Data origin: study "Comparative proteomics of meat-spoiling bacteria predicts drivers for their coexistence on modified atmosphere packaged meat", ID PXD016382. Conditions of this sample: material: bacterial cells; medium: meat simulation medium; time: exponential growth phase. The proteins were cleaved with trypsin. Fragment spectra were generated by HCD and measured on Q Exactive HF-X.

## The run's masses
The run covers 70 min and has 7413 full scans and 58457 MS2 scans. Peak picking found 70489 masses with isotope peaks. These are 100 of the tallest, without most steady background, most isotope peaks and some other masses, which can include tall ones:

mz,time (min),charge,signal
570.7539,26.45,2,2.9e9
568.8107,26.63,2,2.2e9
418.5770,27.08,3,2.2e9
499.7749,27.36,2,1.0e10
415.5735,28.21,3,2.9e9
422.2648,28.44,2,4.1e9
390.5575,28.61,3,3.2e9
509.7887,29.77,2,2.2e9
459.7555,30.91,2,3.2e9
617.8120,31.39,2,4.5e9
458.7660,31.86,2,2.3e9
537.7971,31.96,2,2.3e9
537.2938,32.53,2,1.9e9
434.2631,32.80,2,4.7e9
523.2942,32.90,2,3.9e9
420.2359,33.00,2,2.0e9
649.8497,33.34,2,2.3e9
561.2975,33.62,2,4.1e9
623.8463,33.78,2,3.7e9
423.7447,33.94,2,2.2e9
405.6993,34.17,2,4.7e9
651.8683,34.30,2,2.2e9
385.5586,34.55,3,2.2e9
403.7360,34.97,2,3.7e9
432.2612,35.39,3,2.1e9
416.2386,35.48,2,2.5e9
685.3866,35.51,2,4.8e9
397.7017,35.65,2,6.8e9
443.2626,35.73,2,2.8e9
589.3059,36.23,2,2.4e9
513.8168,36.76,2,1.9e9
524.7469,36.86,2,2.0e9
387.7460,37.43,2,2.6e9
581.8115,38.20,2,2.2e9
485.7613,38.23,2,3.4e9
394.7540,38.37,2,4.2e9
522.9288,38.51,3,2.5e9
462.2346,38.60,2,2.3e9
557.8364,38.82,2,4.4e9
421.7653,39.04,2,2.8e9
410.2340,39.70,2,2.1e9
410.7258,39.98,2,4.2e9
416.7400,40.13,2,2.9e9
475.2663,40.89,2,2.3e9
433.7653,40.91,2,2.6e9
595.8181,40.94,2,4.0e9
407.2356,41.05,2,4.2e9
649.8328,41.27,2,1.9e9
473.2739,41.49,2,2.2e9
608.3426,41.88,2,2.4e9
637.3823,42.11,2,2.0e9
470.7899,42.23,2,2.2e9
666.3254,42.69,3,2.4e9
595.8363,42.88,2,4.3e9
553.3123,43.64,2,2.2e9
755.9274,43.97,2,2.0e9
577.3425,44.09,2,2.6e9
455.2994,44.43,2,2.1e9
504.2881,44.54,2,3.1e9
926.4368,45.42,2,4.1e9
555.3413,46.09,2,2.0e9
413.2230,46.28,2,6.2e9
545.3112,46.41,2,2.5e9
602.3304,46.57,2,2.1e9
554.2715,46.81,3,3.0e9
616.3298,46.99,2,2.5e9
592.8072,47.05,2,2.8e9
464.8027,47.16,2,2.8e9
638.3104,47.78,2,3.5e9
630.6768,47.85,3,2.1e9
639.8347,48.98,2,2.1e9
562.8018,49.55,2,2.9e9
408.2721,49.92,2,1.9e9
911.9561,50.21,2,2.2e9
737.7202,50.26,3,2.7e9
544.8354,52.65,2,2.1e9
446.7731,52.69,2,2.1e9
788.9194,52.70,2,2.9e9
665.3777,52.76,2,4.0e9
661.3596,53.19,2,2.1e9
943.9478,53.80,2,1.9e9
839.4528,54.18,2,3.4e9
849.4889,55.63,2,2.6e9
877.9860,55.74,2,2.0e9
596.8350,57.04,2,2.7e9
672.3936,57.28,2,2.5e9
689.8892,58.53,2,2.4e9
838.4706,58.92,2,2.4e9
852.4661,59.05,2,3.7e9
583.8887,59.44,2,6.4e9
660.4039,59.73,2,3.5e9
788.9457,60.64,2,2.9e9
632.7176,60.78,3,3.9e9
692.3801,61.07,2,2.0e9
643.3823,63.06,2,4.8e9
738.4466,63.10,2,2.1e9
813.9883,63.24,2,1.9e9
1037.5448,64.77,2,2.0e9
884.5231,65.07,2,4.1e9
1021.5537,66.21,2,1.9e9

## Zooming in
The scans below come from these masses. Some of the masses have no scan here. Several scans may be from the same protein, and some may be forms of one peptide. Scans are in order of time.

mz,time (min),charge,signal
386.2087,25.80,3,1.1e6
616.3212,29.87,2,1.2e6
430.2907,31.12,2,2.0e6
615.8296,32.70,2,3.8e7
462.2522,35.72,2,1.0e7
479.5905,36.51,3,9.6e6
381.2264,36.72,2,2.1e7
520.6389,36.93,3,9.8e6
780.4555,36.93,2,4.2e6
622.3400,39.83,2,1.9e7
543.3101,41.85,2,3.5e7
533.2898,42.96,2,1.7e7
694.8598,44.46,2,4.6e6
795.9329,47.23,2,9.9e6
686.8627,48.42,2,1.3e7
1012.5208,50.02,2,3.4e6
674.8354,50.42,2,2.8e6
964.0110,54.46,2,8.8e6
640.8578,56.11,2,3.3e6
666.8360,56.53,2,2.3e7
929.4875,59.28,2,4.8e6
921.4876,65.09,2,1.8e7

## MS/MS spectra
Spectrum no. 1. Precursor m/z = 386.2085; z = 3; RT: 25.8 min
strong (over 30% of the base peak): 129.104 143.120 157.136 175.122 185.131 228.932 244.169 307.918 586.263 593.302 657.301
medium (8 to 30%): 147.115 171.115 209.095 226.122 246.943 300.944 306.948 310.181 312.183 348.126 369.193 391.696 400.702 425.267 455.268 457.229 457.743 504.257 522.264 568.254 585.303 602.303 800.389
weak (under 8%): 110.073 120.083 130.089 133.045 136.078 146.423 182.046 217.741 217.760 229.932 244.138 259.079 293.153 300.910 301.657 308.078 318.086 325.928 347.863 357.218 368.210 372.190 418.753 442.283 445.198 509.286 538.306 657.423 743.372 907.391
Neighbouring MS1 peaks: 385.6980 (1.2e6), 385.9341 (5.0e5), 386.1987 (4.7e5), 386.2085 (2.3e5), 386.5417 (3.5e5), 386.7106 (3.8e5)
Peak annotations:
175.12: y(1)
312.18: y(2)
425.27: y(3)
585.30: y(4)
293.15: y(4)++
743.37: y(6)
372.19: y(6)++
800.39: y(7)
400.70: y(7)++
347.86: y(9)+++
357.22: b(3)
391.70: y(7)-H2O++
226.12: b(2)-H2O
110.07: H immonium
133.05: C(cam) immonium
Best candidate: DKLGGTC[+57.0215]LHR (confidence 0.99)
Source protein: Dihydrolipoyl dehydrogenase (lpdA, A0A1D2L484)

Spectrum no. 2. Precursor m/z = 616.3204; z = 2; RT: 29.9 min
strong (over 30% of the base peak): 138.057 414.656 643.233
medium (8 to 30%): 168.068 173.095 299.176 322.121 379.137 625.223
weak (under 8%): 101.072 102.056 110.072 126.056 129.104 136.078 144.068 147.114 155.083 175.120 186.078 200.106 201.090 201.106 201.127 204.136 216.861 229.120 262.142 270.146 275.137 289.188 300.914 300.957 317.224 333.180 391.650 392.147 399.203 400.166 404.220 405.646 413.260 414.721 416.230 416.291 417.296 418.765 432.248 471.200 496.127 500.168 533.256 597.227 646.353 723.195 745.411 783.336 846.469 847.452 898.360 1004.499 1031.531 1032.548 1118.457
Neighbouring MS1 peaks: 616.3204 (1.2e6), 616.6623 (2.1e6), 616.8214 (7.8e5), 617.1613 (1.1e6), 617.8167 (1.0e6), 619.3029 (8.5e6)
Peak annotations:
147.11: y(1)
289.19: y(3)
404.22: y(4)
533.26: y(5)
646.35: y(6)
745.41: y(7)
846.47: y(8)
1031.53: y(10)
201.09: b(2)
129.10: y(1)-H2O
201.13: y(2)-NH3
414.72: y(8)-H2O++
173.10: a(2)
101.07: Q immonium
102.06: E immonium
Best candidate: AEGQTVIEN[+0.9840]AAK (confidence 0.98)
Source protein: UDP-N-acetylglucosamine 1-carboxyvinyltransferase (murAB, A0A1D2LBL5)

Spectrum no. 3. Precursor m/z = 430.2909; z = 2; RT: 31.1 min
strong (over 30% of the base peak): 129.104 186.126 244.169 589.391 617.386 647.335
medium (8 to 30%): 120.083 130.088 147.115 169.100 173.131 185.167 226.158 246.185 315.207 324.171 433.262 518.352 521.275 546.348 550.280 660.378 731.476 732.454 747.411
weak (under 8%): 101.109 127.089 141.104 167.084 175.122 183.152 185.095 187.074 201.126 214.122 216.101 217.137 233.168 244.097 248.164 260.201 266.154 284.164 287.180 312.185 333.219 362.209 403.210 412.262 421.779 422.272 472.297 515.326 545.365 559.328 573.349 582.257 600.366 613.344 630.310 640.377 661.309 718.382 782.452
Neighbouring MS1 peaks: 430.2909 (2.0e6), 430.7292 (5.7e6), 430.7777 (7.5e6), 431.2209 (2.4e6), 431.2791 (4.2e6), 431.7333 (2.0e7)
Peak annotations:
147.12: y(1)
248.16: y(2)
731.48: y(7)
186.13: b(2)
130.09: y(1)-NH3
169.10: b(2)-NH3
101.11: a(1)
421.78: parent-NH3++
Best candidate: KGITIVTK (confidence 0.95)
Source protein: Dihydrolipoyl dehydrogenase (lpdA, A0A1D2L484)

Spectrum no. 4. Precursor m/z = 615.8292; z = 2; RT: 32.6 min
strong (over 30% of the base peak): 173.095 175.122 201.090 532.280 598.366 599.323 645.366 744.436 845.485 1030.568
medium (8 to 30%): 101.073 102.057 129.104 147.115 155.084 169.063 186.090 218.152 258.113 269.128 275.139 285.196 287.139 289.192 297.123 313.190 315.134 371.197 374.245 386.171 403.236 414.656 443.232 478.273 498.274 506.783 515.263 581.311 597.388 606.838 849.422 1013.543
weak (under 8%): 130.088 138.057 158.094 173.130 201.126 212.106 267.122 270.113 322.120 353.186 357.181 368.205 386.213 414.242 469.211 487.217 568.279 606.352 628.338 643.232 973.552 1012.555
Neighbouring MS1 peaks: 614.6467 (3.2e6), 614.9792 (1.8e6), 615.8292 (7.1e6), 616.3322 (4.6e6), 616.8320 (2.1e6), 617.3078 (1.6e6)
Relative to scan 2, the neutral mass is about 0.98 Da lighter. Recurring here: that scan's b(2), y(1) and y(3). Moved by the same mass: that scan's y(4) to 403.24, y(5) to 532.28, y(6) to 645.37, y(7) to 744.44, y(8) to 845.49.
Peak annotations:
147.12: y(1)
218.15: y(2)
289.19: y(3)
403.24: y(4)
532.28: y(5)
645.37: y(6)
744.44: y(7)
845.49: y(8)
973.55: y(9)
1030.57: y(10)
201.09: b(2)
258.11: b(3)
386.17: b(4)
487.22: b(5)
129.10: y(1)-H2O
130.09: y(1)-NH3
201.13: y(2)-NH3
386.21: y(4)-NH3
628.34: y(6)-NH3
414.24: y(8)-H2O++
478.27: y(9)-H2O++
1012.56: y(10)-H2O
1013.54: y(10)-NH3
506.78: y(10)-H2O++
469.21: b(5)-H2O
568.28: b(6)-H2O
173.10: a(2)
158.09: int GQ-CO
186.09: int GQ
269.13: int GQT-H2O
287.14: int GQT
297.12: int EGQ-H2O
315.13: int EGQ
357.18: int IEN
101.07: Q immonium
102.06: E immonium
Best candidate: AEGQTVIENAAK (confidence 0.99)
Source protein: UDP-N-acetylglucosamine 1-carboxyvinyltransferase (murAB, A0A1D2LBL5)

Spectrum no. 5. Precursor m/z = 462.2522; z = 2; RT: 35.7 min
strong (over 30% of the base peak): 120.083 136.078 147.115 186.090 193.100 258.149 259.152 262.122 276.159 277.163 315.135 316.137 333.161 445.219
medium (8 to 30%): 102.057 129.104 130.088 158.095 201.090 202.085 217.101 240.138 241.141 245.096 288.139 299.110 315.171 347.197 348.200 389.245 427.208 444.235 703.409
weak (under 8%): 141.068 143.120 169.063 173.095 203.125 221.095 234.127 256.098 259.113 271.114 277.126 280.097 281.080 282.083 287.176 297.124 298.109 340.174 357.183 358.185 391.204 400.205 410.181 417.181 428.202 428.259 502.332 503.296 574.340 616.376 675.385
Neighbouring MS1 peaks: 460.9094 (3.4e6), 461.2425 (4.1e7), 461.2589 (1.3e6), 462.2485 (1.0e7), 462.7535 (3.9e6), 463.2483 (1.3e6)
Peak annotations:
147.12: y(1)
276.16: y(2)
389.25: y(3)
502.33: y(4)
616.38: y(5)
703.41: y(6)
221.10: b(2)
129.10: y(1)-H2O
130.09: y(1)-NH3
258.15: y(2)-H2O
193.10: a(2)
315.17: int SNI
428.26: int SNII
102.06: E immonium
136.08: Y immonium
Best candidate: GYSNIIEK (confidence 0.99)
Source protein: UDP-N-acetylglucosamine 1-carboxyvinyltransferase (murAB, A0A1D2LBL5)

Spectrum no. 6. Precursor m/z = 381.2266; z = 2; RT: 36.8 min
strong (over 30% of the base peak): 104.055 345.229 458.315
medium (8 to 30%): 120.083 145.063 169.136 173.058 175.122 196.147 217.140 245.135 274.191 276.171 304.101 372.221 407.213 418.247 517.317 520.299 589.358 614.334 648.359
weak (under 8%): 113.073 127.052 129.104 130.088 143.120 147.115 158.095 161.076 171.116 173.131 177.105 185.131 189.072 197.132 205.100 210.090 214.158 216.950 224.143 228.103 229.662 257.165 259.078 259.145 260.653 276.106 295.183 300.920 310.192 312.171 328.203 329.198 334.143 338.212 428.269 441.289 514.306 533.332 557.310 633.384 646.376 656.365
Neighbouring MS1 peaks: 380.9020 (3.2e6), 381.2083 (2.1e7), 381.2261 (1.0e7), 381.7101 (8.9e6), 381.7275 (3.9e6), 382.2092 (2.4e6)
Peak annotations:
175.12: y(1)
418.25: y(4)
517.32: y(5)
648.36: y(6)
245.14: b(2)
158.10: y(1)-NH3
217.14: a(2)
372.22: parent-H2O++
104.06: M immonium
Best candidate: IMVSVGR (confidence 0.65); or LGALTMR (confidence 0.05)
The fragments do not clearly separate these candidates.
Source protein: Dihydrolipoyl dehydrogenase (lpdA, A0A1D2L484), if the peptide is right
Another precursor seems to contribute: DGMIAVR [z=2] - b(2) 173.06, y(2) 274.19, b(3) 304.10, y(3) 345.23, y(4) 458.32, y(5) 589.36, y(6) 646.38

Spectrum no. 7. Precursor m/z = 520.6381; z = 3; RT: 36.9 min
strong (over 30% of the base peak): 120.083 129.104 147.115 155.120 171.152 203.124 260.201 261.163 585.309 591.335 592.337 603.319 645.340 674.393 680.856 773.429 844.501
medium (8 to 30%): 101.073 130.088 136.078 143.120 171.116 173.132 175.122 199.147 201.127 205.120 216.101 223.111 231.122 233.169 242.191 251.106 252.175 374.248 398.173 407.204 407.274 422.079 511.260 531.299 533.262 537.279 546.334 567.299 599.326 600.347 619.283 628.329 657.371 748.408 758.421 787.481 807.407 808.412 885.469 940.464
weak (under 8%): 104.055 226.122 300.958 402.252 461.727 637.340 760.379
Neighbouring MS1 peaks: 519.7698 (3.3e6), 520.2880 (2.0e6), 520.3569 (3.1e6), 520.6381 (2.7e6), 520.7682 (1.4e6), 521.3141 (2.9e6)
Peak annotations:
147.12: y(1)
260.20: y(2)
546.33: y(5)
674.39: y(6)
787.48: y(7)
844.50: y(8)
603.32: b(6)
773.43: b(8)
129.10: y(1)-H2O
130.09: y(1)-NH3
242.19: y(2)-H2O
657.37: y(6)-NH3
585.31: b(6)-H2O
101.07: Q immonium
Best candidate: KANTTSIGLQNTAIK (confidence 0.99)
Source protein: Dihydrolipoyl dehydrogenase (lpdA, A0A1D2L484)

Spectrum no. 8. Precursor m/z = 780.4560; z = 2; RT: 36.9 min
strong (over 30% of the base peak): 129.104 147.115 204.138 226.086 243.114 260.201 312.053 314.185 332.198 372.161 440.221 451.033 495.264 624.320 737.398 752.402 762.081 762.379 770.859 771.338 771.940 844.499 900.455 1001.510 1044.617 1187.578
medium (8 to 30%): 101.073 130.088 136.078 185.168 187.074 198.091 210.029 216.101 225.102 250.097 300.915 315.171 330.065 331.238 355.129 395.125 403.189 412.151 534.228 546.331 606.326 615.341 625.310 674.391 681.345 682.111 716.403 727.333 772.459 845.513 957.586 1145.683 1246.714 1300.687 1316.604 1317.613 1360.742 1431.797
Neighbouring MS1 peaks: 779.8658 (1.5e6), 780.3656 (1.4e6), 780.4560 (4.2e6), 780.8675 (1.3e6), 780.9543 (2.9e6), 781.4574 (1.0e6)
Same neutral mass as scan 7, in a different charge state and at about the same time. Recurring here: scan 7's y(1), y(2), y(5), y(6) and y(8).
Peak annotations:
147.12: y(1)
260.20: y(2)
331.24: y(3)
546.33: y(5)
674.39: y(6)
844.50: y(8)
957.59: y(9)
1044.62: y(10)
1246.71: y(12)
1431.80: y(14)
314.19: b(3)
716.40: b(7)
615.34: b(12)++
129.10: y(1)-H2O
130.09: y(1)-NH3
606.33: b(12)-H2O++
771.94: parent-NH3++
101.07: Q immonium
Best candidate: KANTTSIGLQNTAIK (confidence 0.99)
Source protein: Dihydrolipoyl dehydrogenase (lpdA, A0A1D2L484)
Another precursor seems to contribute: QNEGETYIEYQGK [z=2] - y(2) 204.14, b(2) 243.11, y(3) 332.20, y(4) 495.26, y(7) 900.46, y(8) 1001.51, y(10) 1187.58

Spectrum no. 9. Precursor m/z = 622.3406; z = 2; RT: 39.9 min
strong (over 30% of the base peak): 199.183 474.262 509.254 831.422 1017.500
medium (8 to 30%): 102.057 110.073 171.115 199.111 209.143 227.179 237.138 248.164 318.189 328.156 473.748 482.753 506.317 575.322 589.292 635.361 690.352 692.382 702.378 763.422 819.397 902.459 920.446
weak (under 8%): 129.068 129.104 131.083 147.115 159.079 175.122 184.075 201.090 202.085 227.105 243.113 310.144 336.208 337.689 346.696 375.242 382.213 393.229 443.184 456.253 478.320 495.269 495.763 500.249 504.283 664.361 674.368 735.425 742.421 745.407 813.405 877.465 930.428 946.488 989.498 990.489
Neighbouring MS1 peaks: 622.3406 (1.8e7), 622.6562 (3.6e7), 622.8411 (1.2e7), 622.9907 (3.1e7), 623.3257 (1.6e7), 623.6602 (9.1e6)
Peak annotations:
175.12: y(1)
375.24: y(3)
504.28: y(4)
575.32: y(5)
690.35: y(6)
819.40: y(7)
920.45: y(8)
1017.50: y(9)
509.25: y(9)++
227.18: b(2)
500.25: y(9)-H2O++
199.18: a(2)
310.14: int PTE-H2O
328.16: int PTE
443.18: int PTED
102.06: E immonium
Best candidate: IIPTEDAELSR (confidence 0.99)
Source protein: Dihydrolipoyl dehydrogenase (lpdA, A0A1D2L484)
Another precursor seems to contribute: HVVGLEGANSAEIDPETK [z=3] - y(1) 147.12, b(2) 237.14, y(2) 248.16, b(3) 336.21, b(4) 393.23, y(4) 474.26, b(5) 506.32, y(5) 589.29, b(6) 635.36, b(7) 692.38, y(6) 702.38, b(8) 763.42, y(7) 831.42, b(9) 877.47, y(8) 902.46, y(9) 989.50

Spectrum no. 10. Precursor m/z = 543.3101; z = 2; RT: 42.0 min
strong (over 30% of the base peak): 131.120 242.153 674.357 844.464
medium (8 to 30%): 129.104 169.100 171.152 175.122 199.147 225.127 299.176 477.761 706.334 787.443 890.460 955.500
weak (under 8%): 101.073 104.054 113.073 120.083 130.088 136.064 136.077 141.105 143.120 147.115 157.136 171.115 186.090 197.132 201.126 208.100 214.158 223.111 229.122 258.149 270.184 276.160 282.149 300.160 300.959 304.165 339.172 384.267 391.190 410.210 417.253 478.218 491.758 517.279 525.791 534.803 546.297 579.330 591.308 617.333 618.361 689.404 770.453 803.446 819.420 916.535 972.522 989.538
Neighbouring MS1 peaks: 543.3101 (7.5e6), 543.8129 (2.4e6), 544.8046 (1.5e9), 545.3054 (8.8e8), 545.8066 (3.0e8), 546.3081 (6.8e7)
Peak annotations:
175.12: y(1)
304.17: y(2)
417.25: y(3)
546.30: y(4)
617.33: y(5)
674.36: y(6)
787.44: y(7)
844.46: y(8)
972.52: y(9)
242.15: b(2)
299.18: b(3)
955.50: y(9)-NH3
477.76: y(9)-H2O++
225.13: b(2)-NH3
282.15: b(3)-NH3
214.16: a(2)
143.12: int GL-CO
171.12: int GL
186.09: int QG
101.07: Q immonium
Best candidate: LQGLGAEIER (confidence 0.99)
Source protein: UDP-N-acetylglucosamine 1-carboxyvinyltransferase (murAB, A0A1D2LBL5)

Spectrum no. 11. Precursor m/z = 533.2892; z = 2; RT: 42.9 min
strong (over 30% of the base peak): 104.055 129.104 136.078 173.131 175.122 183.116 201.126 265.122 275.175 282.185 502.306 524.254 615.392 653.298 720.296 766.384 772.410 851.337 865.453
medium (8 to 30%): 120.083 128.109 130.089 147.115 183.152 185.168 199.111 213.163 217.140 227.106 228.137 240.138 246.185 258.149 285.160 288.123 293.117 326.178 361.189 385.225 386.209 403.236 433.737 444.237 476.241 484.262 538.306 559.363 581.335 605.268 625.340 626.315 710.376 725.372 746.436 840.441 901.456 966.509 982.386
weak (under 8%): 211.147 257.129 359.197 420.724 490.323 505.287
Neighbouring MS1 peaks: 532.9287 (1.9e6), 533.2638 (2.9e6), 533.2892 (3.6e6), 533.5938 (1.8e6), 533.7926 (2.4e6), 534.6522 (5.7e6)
Peak annotations:
175.12: y(1)
361.19: y(3)
524.25: y(4)
653.30: y(5)
766.38: y(6)
865.45: y(7)
966.51: y(8)
201.13: b(2)
183.12: b(2)-H2O
282.19: b(3)-H2O
173.13: a(2)
136.08: Y immonium
Best candidate: VTVLEYADR (confidence 0.99)
Source protein: Dihydrolipoyl dehydrogenase (lpdA, A0A1D2L484)
Another precursor seems to contribute: KETMDDMMIVQGAK [z=3] - y(1) 147.12, b(2) 258.15, y(3) 275.18, b(3) 359.20, y(4) 403.24, y(5) 502.31, b(5) 605.27, y(6) 615.39, b(6) 720.30, y(7) 746.44, b(7) 851.34, b(8) 982.39

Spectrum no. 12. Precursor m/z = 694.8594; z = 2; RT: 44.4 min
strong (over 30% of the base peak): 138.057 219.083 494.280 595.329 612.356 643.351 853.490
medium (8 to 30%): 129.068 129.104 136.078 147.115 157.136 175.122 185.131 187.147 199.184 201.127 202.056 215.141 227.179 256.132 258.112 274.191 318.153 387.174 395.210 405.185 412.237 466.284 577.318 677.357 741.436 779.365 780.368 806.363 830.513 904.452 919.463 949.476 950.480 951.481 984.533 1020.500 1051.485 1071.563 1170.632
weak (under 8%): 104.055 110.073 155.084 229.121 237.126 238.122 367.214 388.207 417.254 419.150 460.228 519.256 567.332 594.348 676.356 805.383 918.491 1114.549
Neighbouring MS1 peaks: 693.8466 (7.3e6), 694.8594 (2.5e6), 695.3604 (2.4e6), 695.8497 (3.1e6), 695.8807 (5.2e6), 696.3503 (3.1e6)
Peak annotations:
147.12: y(1)
417.25: y(4)
643.35: y(6)
853.49: y(8)
984.53: y(9)
1071.56: y(10)
1170.63: y(11)
219.08: b(2)
318.15: b(3)
405.19: b(4)
129.10: y(1)-H2O
155.08: b(2)-CH4SO
387.17: b(4)-H2O
104.06: M immonium
Best candidate: AM[+15.9949]VSMPLPEGNVK (confidence 0.99)
Source protein: UDP-N-acetylglucosamine 1-carboxyvinyltransferase (murAB, A0A1D2LBL5)

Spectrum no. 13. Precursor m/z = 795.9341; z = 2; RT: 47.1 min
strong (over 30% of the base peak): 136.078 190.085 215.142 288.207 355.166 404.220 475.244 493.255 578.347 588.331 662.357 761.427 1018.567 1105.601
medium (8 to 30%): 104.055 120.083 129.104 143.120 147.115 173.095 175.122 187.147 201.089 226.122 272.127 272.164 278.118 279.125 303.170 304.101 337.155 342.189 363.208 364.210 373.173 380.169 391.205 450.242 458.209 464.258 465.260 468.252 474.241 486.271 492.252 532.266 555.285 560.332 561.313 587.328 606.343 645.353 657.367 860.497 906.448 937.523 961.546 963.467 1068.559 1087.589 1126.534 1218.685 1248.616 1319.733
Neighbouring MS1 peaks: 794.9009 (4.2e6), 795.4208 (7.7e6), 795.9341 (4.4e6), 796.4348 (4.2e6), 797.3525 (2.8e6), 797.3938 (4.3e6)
Peak annotations:
175.12: y(1)
288.21: y(2)
561.31: y(5)
662.36: y(6)
761.43: y(7)
860.50: y(8)
961.55: y(9)
1018.57: y(10)
1105.60: y(11)
1218.69: y(12)
1319.73: y(13)
201.09: b(2)
272.13: b(3)
373.17: b(4)
1087.59: y(11)-H2O
355.17: b(4)-H2O
468.25: b(5)-H2O
555.29: b(6)-H2O
173.10: a(2)
272.16: int VTA
Best candidate: EAATLSGTVVTASDLR (confidence 0.99)
Source protein: UDP-N-acetylglucosamine 1-carboxyvinyltransferase (murAB, A0A1D2LBL5)
Another precursor seems to contribute: DGMYYGPGIYDDAR [z=2] - b(3) 304.10, y(8) 906.45, y(9) 963.47, y(10) 1126.53

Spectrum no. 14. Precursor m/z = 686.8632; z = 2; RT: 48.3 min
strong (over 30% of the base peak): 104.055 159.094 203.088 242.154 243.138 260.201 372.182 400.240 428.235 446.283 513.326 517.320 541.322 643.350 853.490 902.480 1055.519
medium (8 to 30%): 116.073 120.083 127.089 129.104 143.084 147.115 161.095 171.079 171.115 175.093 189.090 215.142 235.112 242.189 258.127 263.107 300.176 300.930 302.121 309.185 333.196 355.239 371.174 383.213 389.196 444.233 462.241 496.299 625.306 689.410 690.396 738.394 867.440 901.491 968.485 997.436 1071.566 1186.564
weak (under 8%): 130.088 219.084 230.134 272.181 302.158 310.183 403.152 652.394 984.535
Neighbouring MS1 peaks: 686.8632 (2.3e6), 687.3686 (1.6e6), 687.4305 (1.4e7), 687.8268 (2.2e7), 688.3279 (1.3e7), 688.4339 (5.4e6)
Compared with scan 12, this peptide measures about 15.99 Da lighter. Shared peaks include that scan's y(1), y(6), y(8), y(9) and y(10). Moved by the same mass: scan 12's b(2) to 203.09, b(3) to 302.16.
Peak annotations:
147.12: y(1)
643.35: y(6)
853.49: y(8)
984.54: y(9)
1071.57: y(10)
203.09: b(2)
302.16: b(3)
129.10: y(1)-H2O
130.09: y(1)-NH3
175.09: a(2)
104.06: M immonium
Best candidate: AMVSMPLPEGNVK (confidence 0.99)
Source protein: UDP-N-acetylglucosamine 1-carboxyvinyltransferase (murAB, A0A1D2LBL5)
Another precursor seems to contribute: STMSTEIYEWK [z=2] - b(2) 189.09, y(2) 333.20, y(3) 462.24, y(4) 625.31, y(5) 738.39, y(6) 867.44, y(7) 968.49, y(8) 1055.52, y(9) 1186.56

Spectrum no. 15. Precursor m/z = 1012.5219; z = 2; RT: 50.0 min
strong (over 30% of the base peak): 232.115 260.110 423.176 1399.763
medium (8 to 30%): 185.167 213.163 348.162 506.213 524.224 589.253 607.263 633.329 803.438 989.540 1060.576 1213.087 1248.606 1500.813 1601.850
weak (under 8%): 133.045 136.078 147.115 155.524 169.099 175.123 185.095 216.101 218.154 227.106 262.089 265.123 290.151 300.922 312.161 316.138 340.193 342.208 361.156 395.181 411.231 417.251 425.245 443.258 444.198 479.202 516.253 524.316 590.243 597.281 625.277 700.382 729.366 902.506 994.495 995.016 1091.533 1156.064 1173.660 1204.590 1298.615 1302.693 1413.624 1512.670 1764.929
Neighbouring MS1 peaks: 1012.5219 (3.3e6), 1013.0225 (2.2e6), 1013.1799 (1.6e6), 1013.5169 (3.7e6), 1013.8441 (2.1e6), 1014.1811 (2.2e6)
Peak annotations:
147.12: y(1)
218.15: y(2)
417.25: y(4)
633.33: y(6)
803.44: y(8)
902.51: y(9)
989.54: y(10)
1060.58: y(11)
1173.66: y(12)
1399.76: y(14)
700.38: y(14)++
1500.81: y(15)
1601.85: y(16)
1764.93: y(17)
260.11: b(2)
423.18: b(3)
524.22: b(4)
625.28: b(5)
506.21: b(4)-H2O
607.26: b(5)-H2O
133.05: a(1)
232.12: a(2)
395.18: a(3)
597.28: a(5)
227.11: int PE
265.12: int YT
340.19: int PEI
411.23: int PEIA
136.08: Y immonium
Best candidate: C[+57.0215]VYTTPEIASVGISEAQAK (confidence 0.99)
Source protein: Dihydrolipoyl dehydrogenase (lpdA, A0A1D2L484)

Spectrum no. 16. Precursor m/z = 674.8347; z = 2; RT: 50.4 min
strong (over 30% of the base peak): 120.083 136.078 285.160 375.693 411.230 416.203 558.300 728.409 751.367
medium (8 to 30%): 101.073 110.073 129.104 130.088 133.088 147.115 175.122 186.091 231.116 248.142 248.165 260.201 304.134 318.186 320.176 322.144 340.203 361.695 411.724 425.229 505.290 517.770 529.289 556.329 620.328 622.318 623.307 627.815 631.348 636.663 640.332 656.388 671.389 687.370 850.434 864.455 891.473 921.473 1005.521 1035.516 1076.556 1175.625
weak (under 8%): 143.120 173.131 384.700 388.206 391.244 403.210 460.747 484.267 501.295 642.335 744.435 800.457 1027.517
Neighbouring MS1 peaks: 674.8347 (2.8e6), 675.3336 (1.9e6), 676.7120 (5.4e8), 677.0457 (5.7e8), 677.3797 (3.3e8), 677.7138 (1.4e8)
Peak annotations:
175.12: y(1)
620.33: y(6)
751.37: y(7)
864.46: y(8)
1027.52: y(9)
322.14: b(3)
556.33: y(6)-CH4SO
687.37: y(7)-CH4SO
800.46: y(8)-CH4SO
304.13: b(3)-H2O
136.08: Y immonium
Best candidate: ASYYLMGAM[+15.9949]LGR (confidence 0.90)
Source protein: UDP-N-acetylglucosamine 1-carboxyvinyltransferase (murAB, A0A1D2LBL5)

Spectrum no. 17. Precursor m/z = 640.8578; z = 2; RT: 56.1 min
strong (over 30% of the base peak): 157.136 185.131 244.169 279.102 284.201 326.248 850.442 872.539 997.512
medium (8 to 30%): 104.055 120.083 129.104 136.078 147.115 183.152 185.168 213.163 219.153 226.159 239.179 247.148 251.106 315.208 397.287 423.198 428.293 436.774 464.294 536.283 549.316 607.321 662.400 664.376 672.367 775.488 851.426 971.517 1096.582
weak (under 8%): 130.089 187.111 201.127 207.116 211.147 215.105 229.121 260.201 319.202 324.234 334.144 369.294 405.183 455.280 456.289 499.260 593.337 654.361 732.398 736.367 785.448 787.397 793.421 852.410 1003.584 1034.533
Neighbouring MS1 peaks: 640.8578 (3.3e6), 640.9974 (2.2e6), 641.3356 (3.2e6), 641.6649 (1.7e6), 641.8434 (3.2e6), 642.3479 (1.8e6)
Peak annotations:
147.12: y(1)
260.20: y(2)
464.29: y(4)
593.34: y(5)
664.38: y(6)
793.42: y(7)
850.44: y(8)
997.51: y(9)
499.26: y(9)++
1096.58: y(10)
185.13: b(2)
284.20: b(3)
129.10: y(1)-H2O
130.09: y(1)-NH3
157.14: a(2)
334.14: int FGE
405.18: int FGEA
120.08: F immonium
Best candidate: ALVFGEAEGFIK (confidence 0.99)
Source protein: Dihydrolipoyl dehydrogenase (lpdA, A0A1D2L484)
Another precursor seems to contribute: DKLVESIADVDEAIM[+15.9949]EK [z=3] - y(3) 423.20, b(4) 456.29, y(4) 536.28, y(5) 607.32, b(6) 672.37, y(6) 736.37, b(7) 785.45, b(9) 971.52

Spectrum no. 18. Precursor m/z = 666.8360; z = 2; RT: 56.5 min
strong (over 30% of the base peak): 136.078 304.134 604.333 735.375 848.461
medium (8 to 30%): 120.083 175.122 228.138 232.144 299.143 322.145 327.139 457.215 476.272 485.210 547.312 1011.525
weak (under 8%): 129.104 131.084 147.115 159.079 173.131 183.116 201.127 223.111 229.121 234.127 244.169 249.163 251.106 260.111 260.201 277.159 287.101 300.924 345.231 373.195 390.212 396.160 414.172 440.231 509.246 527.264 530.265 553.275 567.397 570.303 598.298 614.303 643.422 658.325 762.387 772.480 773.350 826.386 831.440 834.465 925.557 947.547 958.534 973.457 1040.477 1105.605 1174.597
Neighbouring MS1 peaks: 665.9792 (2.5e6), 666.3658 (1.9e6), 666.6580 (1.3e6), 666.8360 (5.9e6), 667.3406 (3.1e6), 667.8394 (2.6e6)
Compared with scan 16, this peptide measures about 16.00 Da lighter. The peaks in common include that scan's b(3) and y(1). Moved by the same mass: that scan's y(6) to 604.33, y(7) to 735.38, y(8) to 848.46, y(9) to 1011.53.
Peak annotations:
175.12: y(1)
232.14: y(2)
345.23: y(3)
476.27: y(4)
547.31: y(5)
604.33: y(6)
735.38: y(7)
848.46: y(8)
1011.53: y(9)
1174.60: y(10)
159.08: b(2)
322.15: b(3)
485.21: b(4)
598.30: b(5)
831.44: y(8)-NH3
304.13: b(3)-H2O
131.08: a(2)
457.22: a(4)
570.30: a(5)
658.33: parent-NH3++
223.11: int SY-CO
249.16: int YL-CO
251.11: int SY
260.11: int MGA
277.16: int YL
299.14: int YY-CO
327.14: int YY
373.20: int LMGA
396.16: int SYY-H2O
414.17: int SYY
136.08: Y immonium
Best candidate: ASYYLMGAMLGR (confidence 0.99)
Source protein: UDP-N-acetylglucosamine 1-carboxyvinyltransferase (murAB, A0A1D2LBL5)
Another precursor seems to contribute: KPEQMPDFVADATPLLPK [z=3] - y(1) 147.12, y(2) 244.17, y(5) 567.40, b(5) 614.30, b(7) 826.39, b(8) 973.46

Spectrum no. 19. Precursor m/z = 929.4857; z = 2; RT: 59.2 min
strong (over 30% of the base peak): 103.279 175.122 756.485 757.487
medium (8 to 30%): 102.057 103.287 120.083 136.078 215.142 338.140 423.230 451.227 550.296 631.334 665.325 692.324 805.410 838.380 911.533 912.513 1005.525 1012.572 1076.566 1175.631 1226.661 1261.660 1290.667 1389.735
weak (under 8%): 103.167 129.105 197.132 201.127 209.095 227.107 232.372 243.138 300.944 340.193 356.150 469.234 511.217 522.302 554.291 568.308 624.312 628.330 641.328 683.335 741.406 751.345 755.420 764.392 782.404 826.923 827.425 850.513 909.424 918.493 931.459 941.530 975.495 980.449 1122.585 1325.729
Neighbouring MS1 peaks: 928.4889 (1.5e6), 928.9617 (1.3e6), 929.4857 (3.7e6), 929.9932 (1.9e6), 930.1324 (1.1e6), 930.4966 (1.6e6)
Peak annotations:
175.12: y(1)
692.32: y(6)
805.41: y(7)
918.49: y(8)
1005.53: y(9)
1076.57: y(10)
1175.63: y(11)
1290.67: y(12)
1389.74: y(13)
227.11: b(2)
356.15: b(3)
469.23: b(4)
568.31: b(5)
683.34: b(6)
782.40: b(7)
628.33: y(6)-CH4SO
741.41: y(7)-CH4SO
941.53: y(9)-CH4SO
1012.57: y(10)-CH4SO
1226.66: y(12)-CH4SO
1325.73: y(13)-CH4SO
209.10: b(2)-H2O
338.14: b(3)-H2O
451.23: b(4)-H2O
550.30: b(5)-H2O
665.33: b(6)-H2O
764.39: b(7)-H2O
102.06: a(1)
340.19: int PEI
554.29: int PEIVD
Best candidate: EPEIVDVASLLNQM[+15.9949]GAR (confidence 0.99)
Source protein: UDP-N-acetylglucosamine 1-carboxyvinyltransferase (murAB, A0A1D2LBL5)

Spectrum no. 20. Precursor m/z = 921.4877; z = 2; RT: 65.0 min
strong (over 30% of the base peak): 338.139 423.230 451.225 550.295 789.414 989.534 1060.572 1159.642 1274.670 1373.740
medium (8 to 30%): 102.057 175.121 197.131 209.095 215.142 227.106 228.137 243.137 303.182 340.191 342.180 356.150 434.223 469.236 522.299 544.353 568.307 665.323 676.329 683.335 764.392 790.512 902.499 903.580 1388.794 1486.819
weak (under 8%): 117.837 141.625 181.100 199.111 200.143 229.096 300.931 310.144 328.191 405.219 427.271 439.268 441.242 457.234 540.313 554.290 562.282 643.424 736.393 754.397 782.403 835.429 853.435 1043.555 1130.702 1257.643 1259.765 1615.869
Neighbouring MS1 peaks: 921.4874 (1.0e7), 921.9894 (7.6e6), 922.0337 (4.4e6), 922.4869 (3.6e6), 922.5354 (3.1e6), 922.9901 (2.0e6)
Compared with scan 19, the neutral mass is about 16.00 Da lighter. Recurring here: scan 19's b(2), b(3), b(4), b(5), b(6), b(7) and y(1). Moved by the same mass: that scan's y(6) to 676.33, y(7) to 789.41, y(8) to 902.50, y(9) to 989.53, y(10) to 1060.57.
Peak annotations:
175.12: y(1)
303.18: y(3)
434.22: y(4)
562.28: y(5)
676.33: y(6)
789.41: y(7)
902.50: y(8)
989.53: y(9)
1060.57: y(10)
1159.64: y(11)
1274.67: y(12)
1373.74: y(13)
1486.82: y(14)
1615.87: y(15)
227.11: b(2)
356.15: b(3)
469.24: b(4)
568.31: b(5)
683.34: b(6)
782.40: b(7)
853.44: b(8)
1257.64: y(12)-NH3
209.10: b(2)-H2O
338.14: b(3)-H2O
451.23: b(4)-H2O
550.30: b(5)-H2O
665.32: b(6)-H2O
764.39: b(7)-H2O
835.43: b(8)-H2O
102.06: a(1)
199.11: a(2)
441.24: a(4)
540.31: a(5)
215.14: int EI-CO
243.14: int EI
328.19: int IVD
340.19: int PEI
457.23: int EIVD
554.29: int PEIVD
Best candidate: EPEIVDVASLLNQMGAR (confidence 0.99)
Source protein: UDP-N-acetylglucosamine 1-carboxyvinyltransferase (murAB, A0A1D2LBL5)
Another precursor seems to contribute: INNIEENLIFVGQVLK [z=2] - b(2) 228.14, b(3) 342.18, y(5) 544.35, y(6) 643.42, y(8) 903.58, y(10) 1130.70, y(12) 1388.79

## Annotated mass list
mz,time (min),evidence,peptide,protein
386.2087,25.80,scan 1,DKLGGTC[+57.0215]LHR,lpdA
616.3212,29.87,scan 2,AEGQTVIEN[+0.9840]AAK,murAB
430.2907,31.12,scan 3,KGITIVTK,lpdA
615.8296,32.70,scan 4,AEGQTVIENAAK,murAB
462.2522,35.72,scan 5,GYSNIIEK,murAB
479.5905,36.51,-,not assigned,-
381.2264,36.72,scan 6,IMVSVGR (uncertain),"lpdA, if the peptide is right"
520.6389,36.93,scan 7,KANTTSIGLQNTAIK,lpdA
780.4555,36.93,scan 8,KANTTSIGLQNTAIK,lpdA
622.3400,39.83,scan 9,IIPTEDAELSR,lpdA
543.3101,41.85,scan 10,LQGLGAEIER,murAB
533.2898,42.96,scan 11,VTVLEYADR,lpdA
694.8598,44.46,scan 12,AM[+15.9949]VSMPLPEGNVK,murAB
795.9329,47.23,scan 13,EAATLSGTVVTASDLR,murAB
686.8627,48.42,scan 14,AMVSMPLPEGNVK,murAB
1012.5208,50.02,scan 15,C[+57.0215]VYTTPEIASVGISEAQAK,lpdA
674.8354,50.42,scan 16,ASYYLMGAM[+15.9949]LGR,murAB
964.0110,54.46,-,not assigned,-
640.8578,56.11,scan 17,ALVFGEAEGFIK,lpdA
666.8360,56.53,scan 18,ASYYLMGAMLGR,murAB
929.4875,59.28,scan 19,EPEIVDVASLLNQM[+15.9949]GAR,murAB
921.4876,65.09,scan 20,EPEIVDVASLLNQMGAR,murAB

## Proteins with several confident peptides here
- Scans 1, 3, 7, 8, 9, 11, 15 and 17: 7 peptides of Dihydrolipoyl dehydrogenase (lpdA, A0A1D2L484). These scans cover residues 36-45, 213-232, 241-248, 288-302, 364-382 and 401-412 of its 480 residues. Scan 6 may belong here too.
- Scans 2, 4, 5, 10, 12, 13, 14, 16, 18, 19 and 20: 7 peptides of UDP-N-acetylglucosamine 1-carboxyvinyltransferase (murAB, A0A1D2LBL5). These scans cover residues 80-92, 96-107, 179-207, 359-374 and 401-418 of its 422 residues.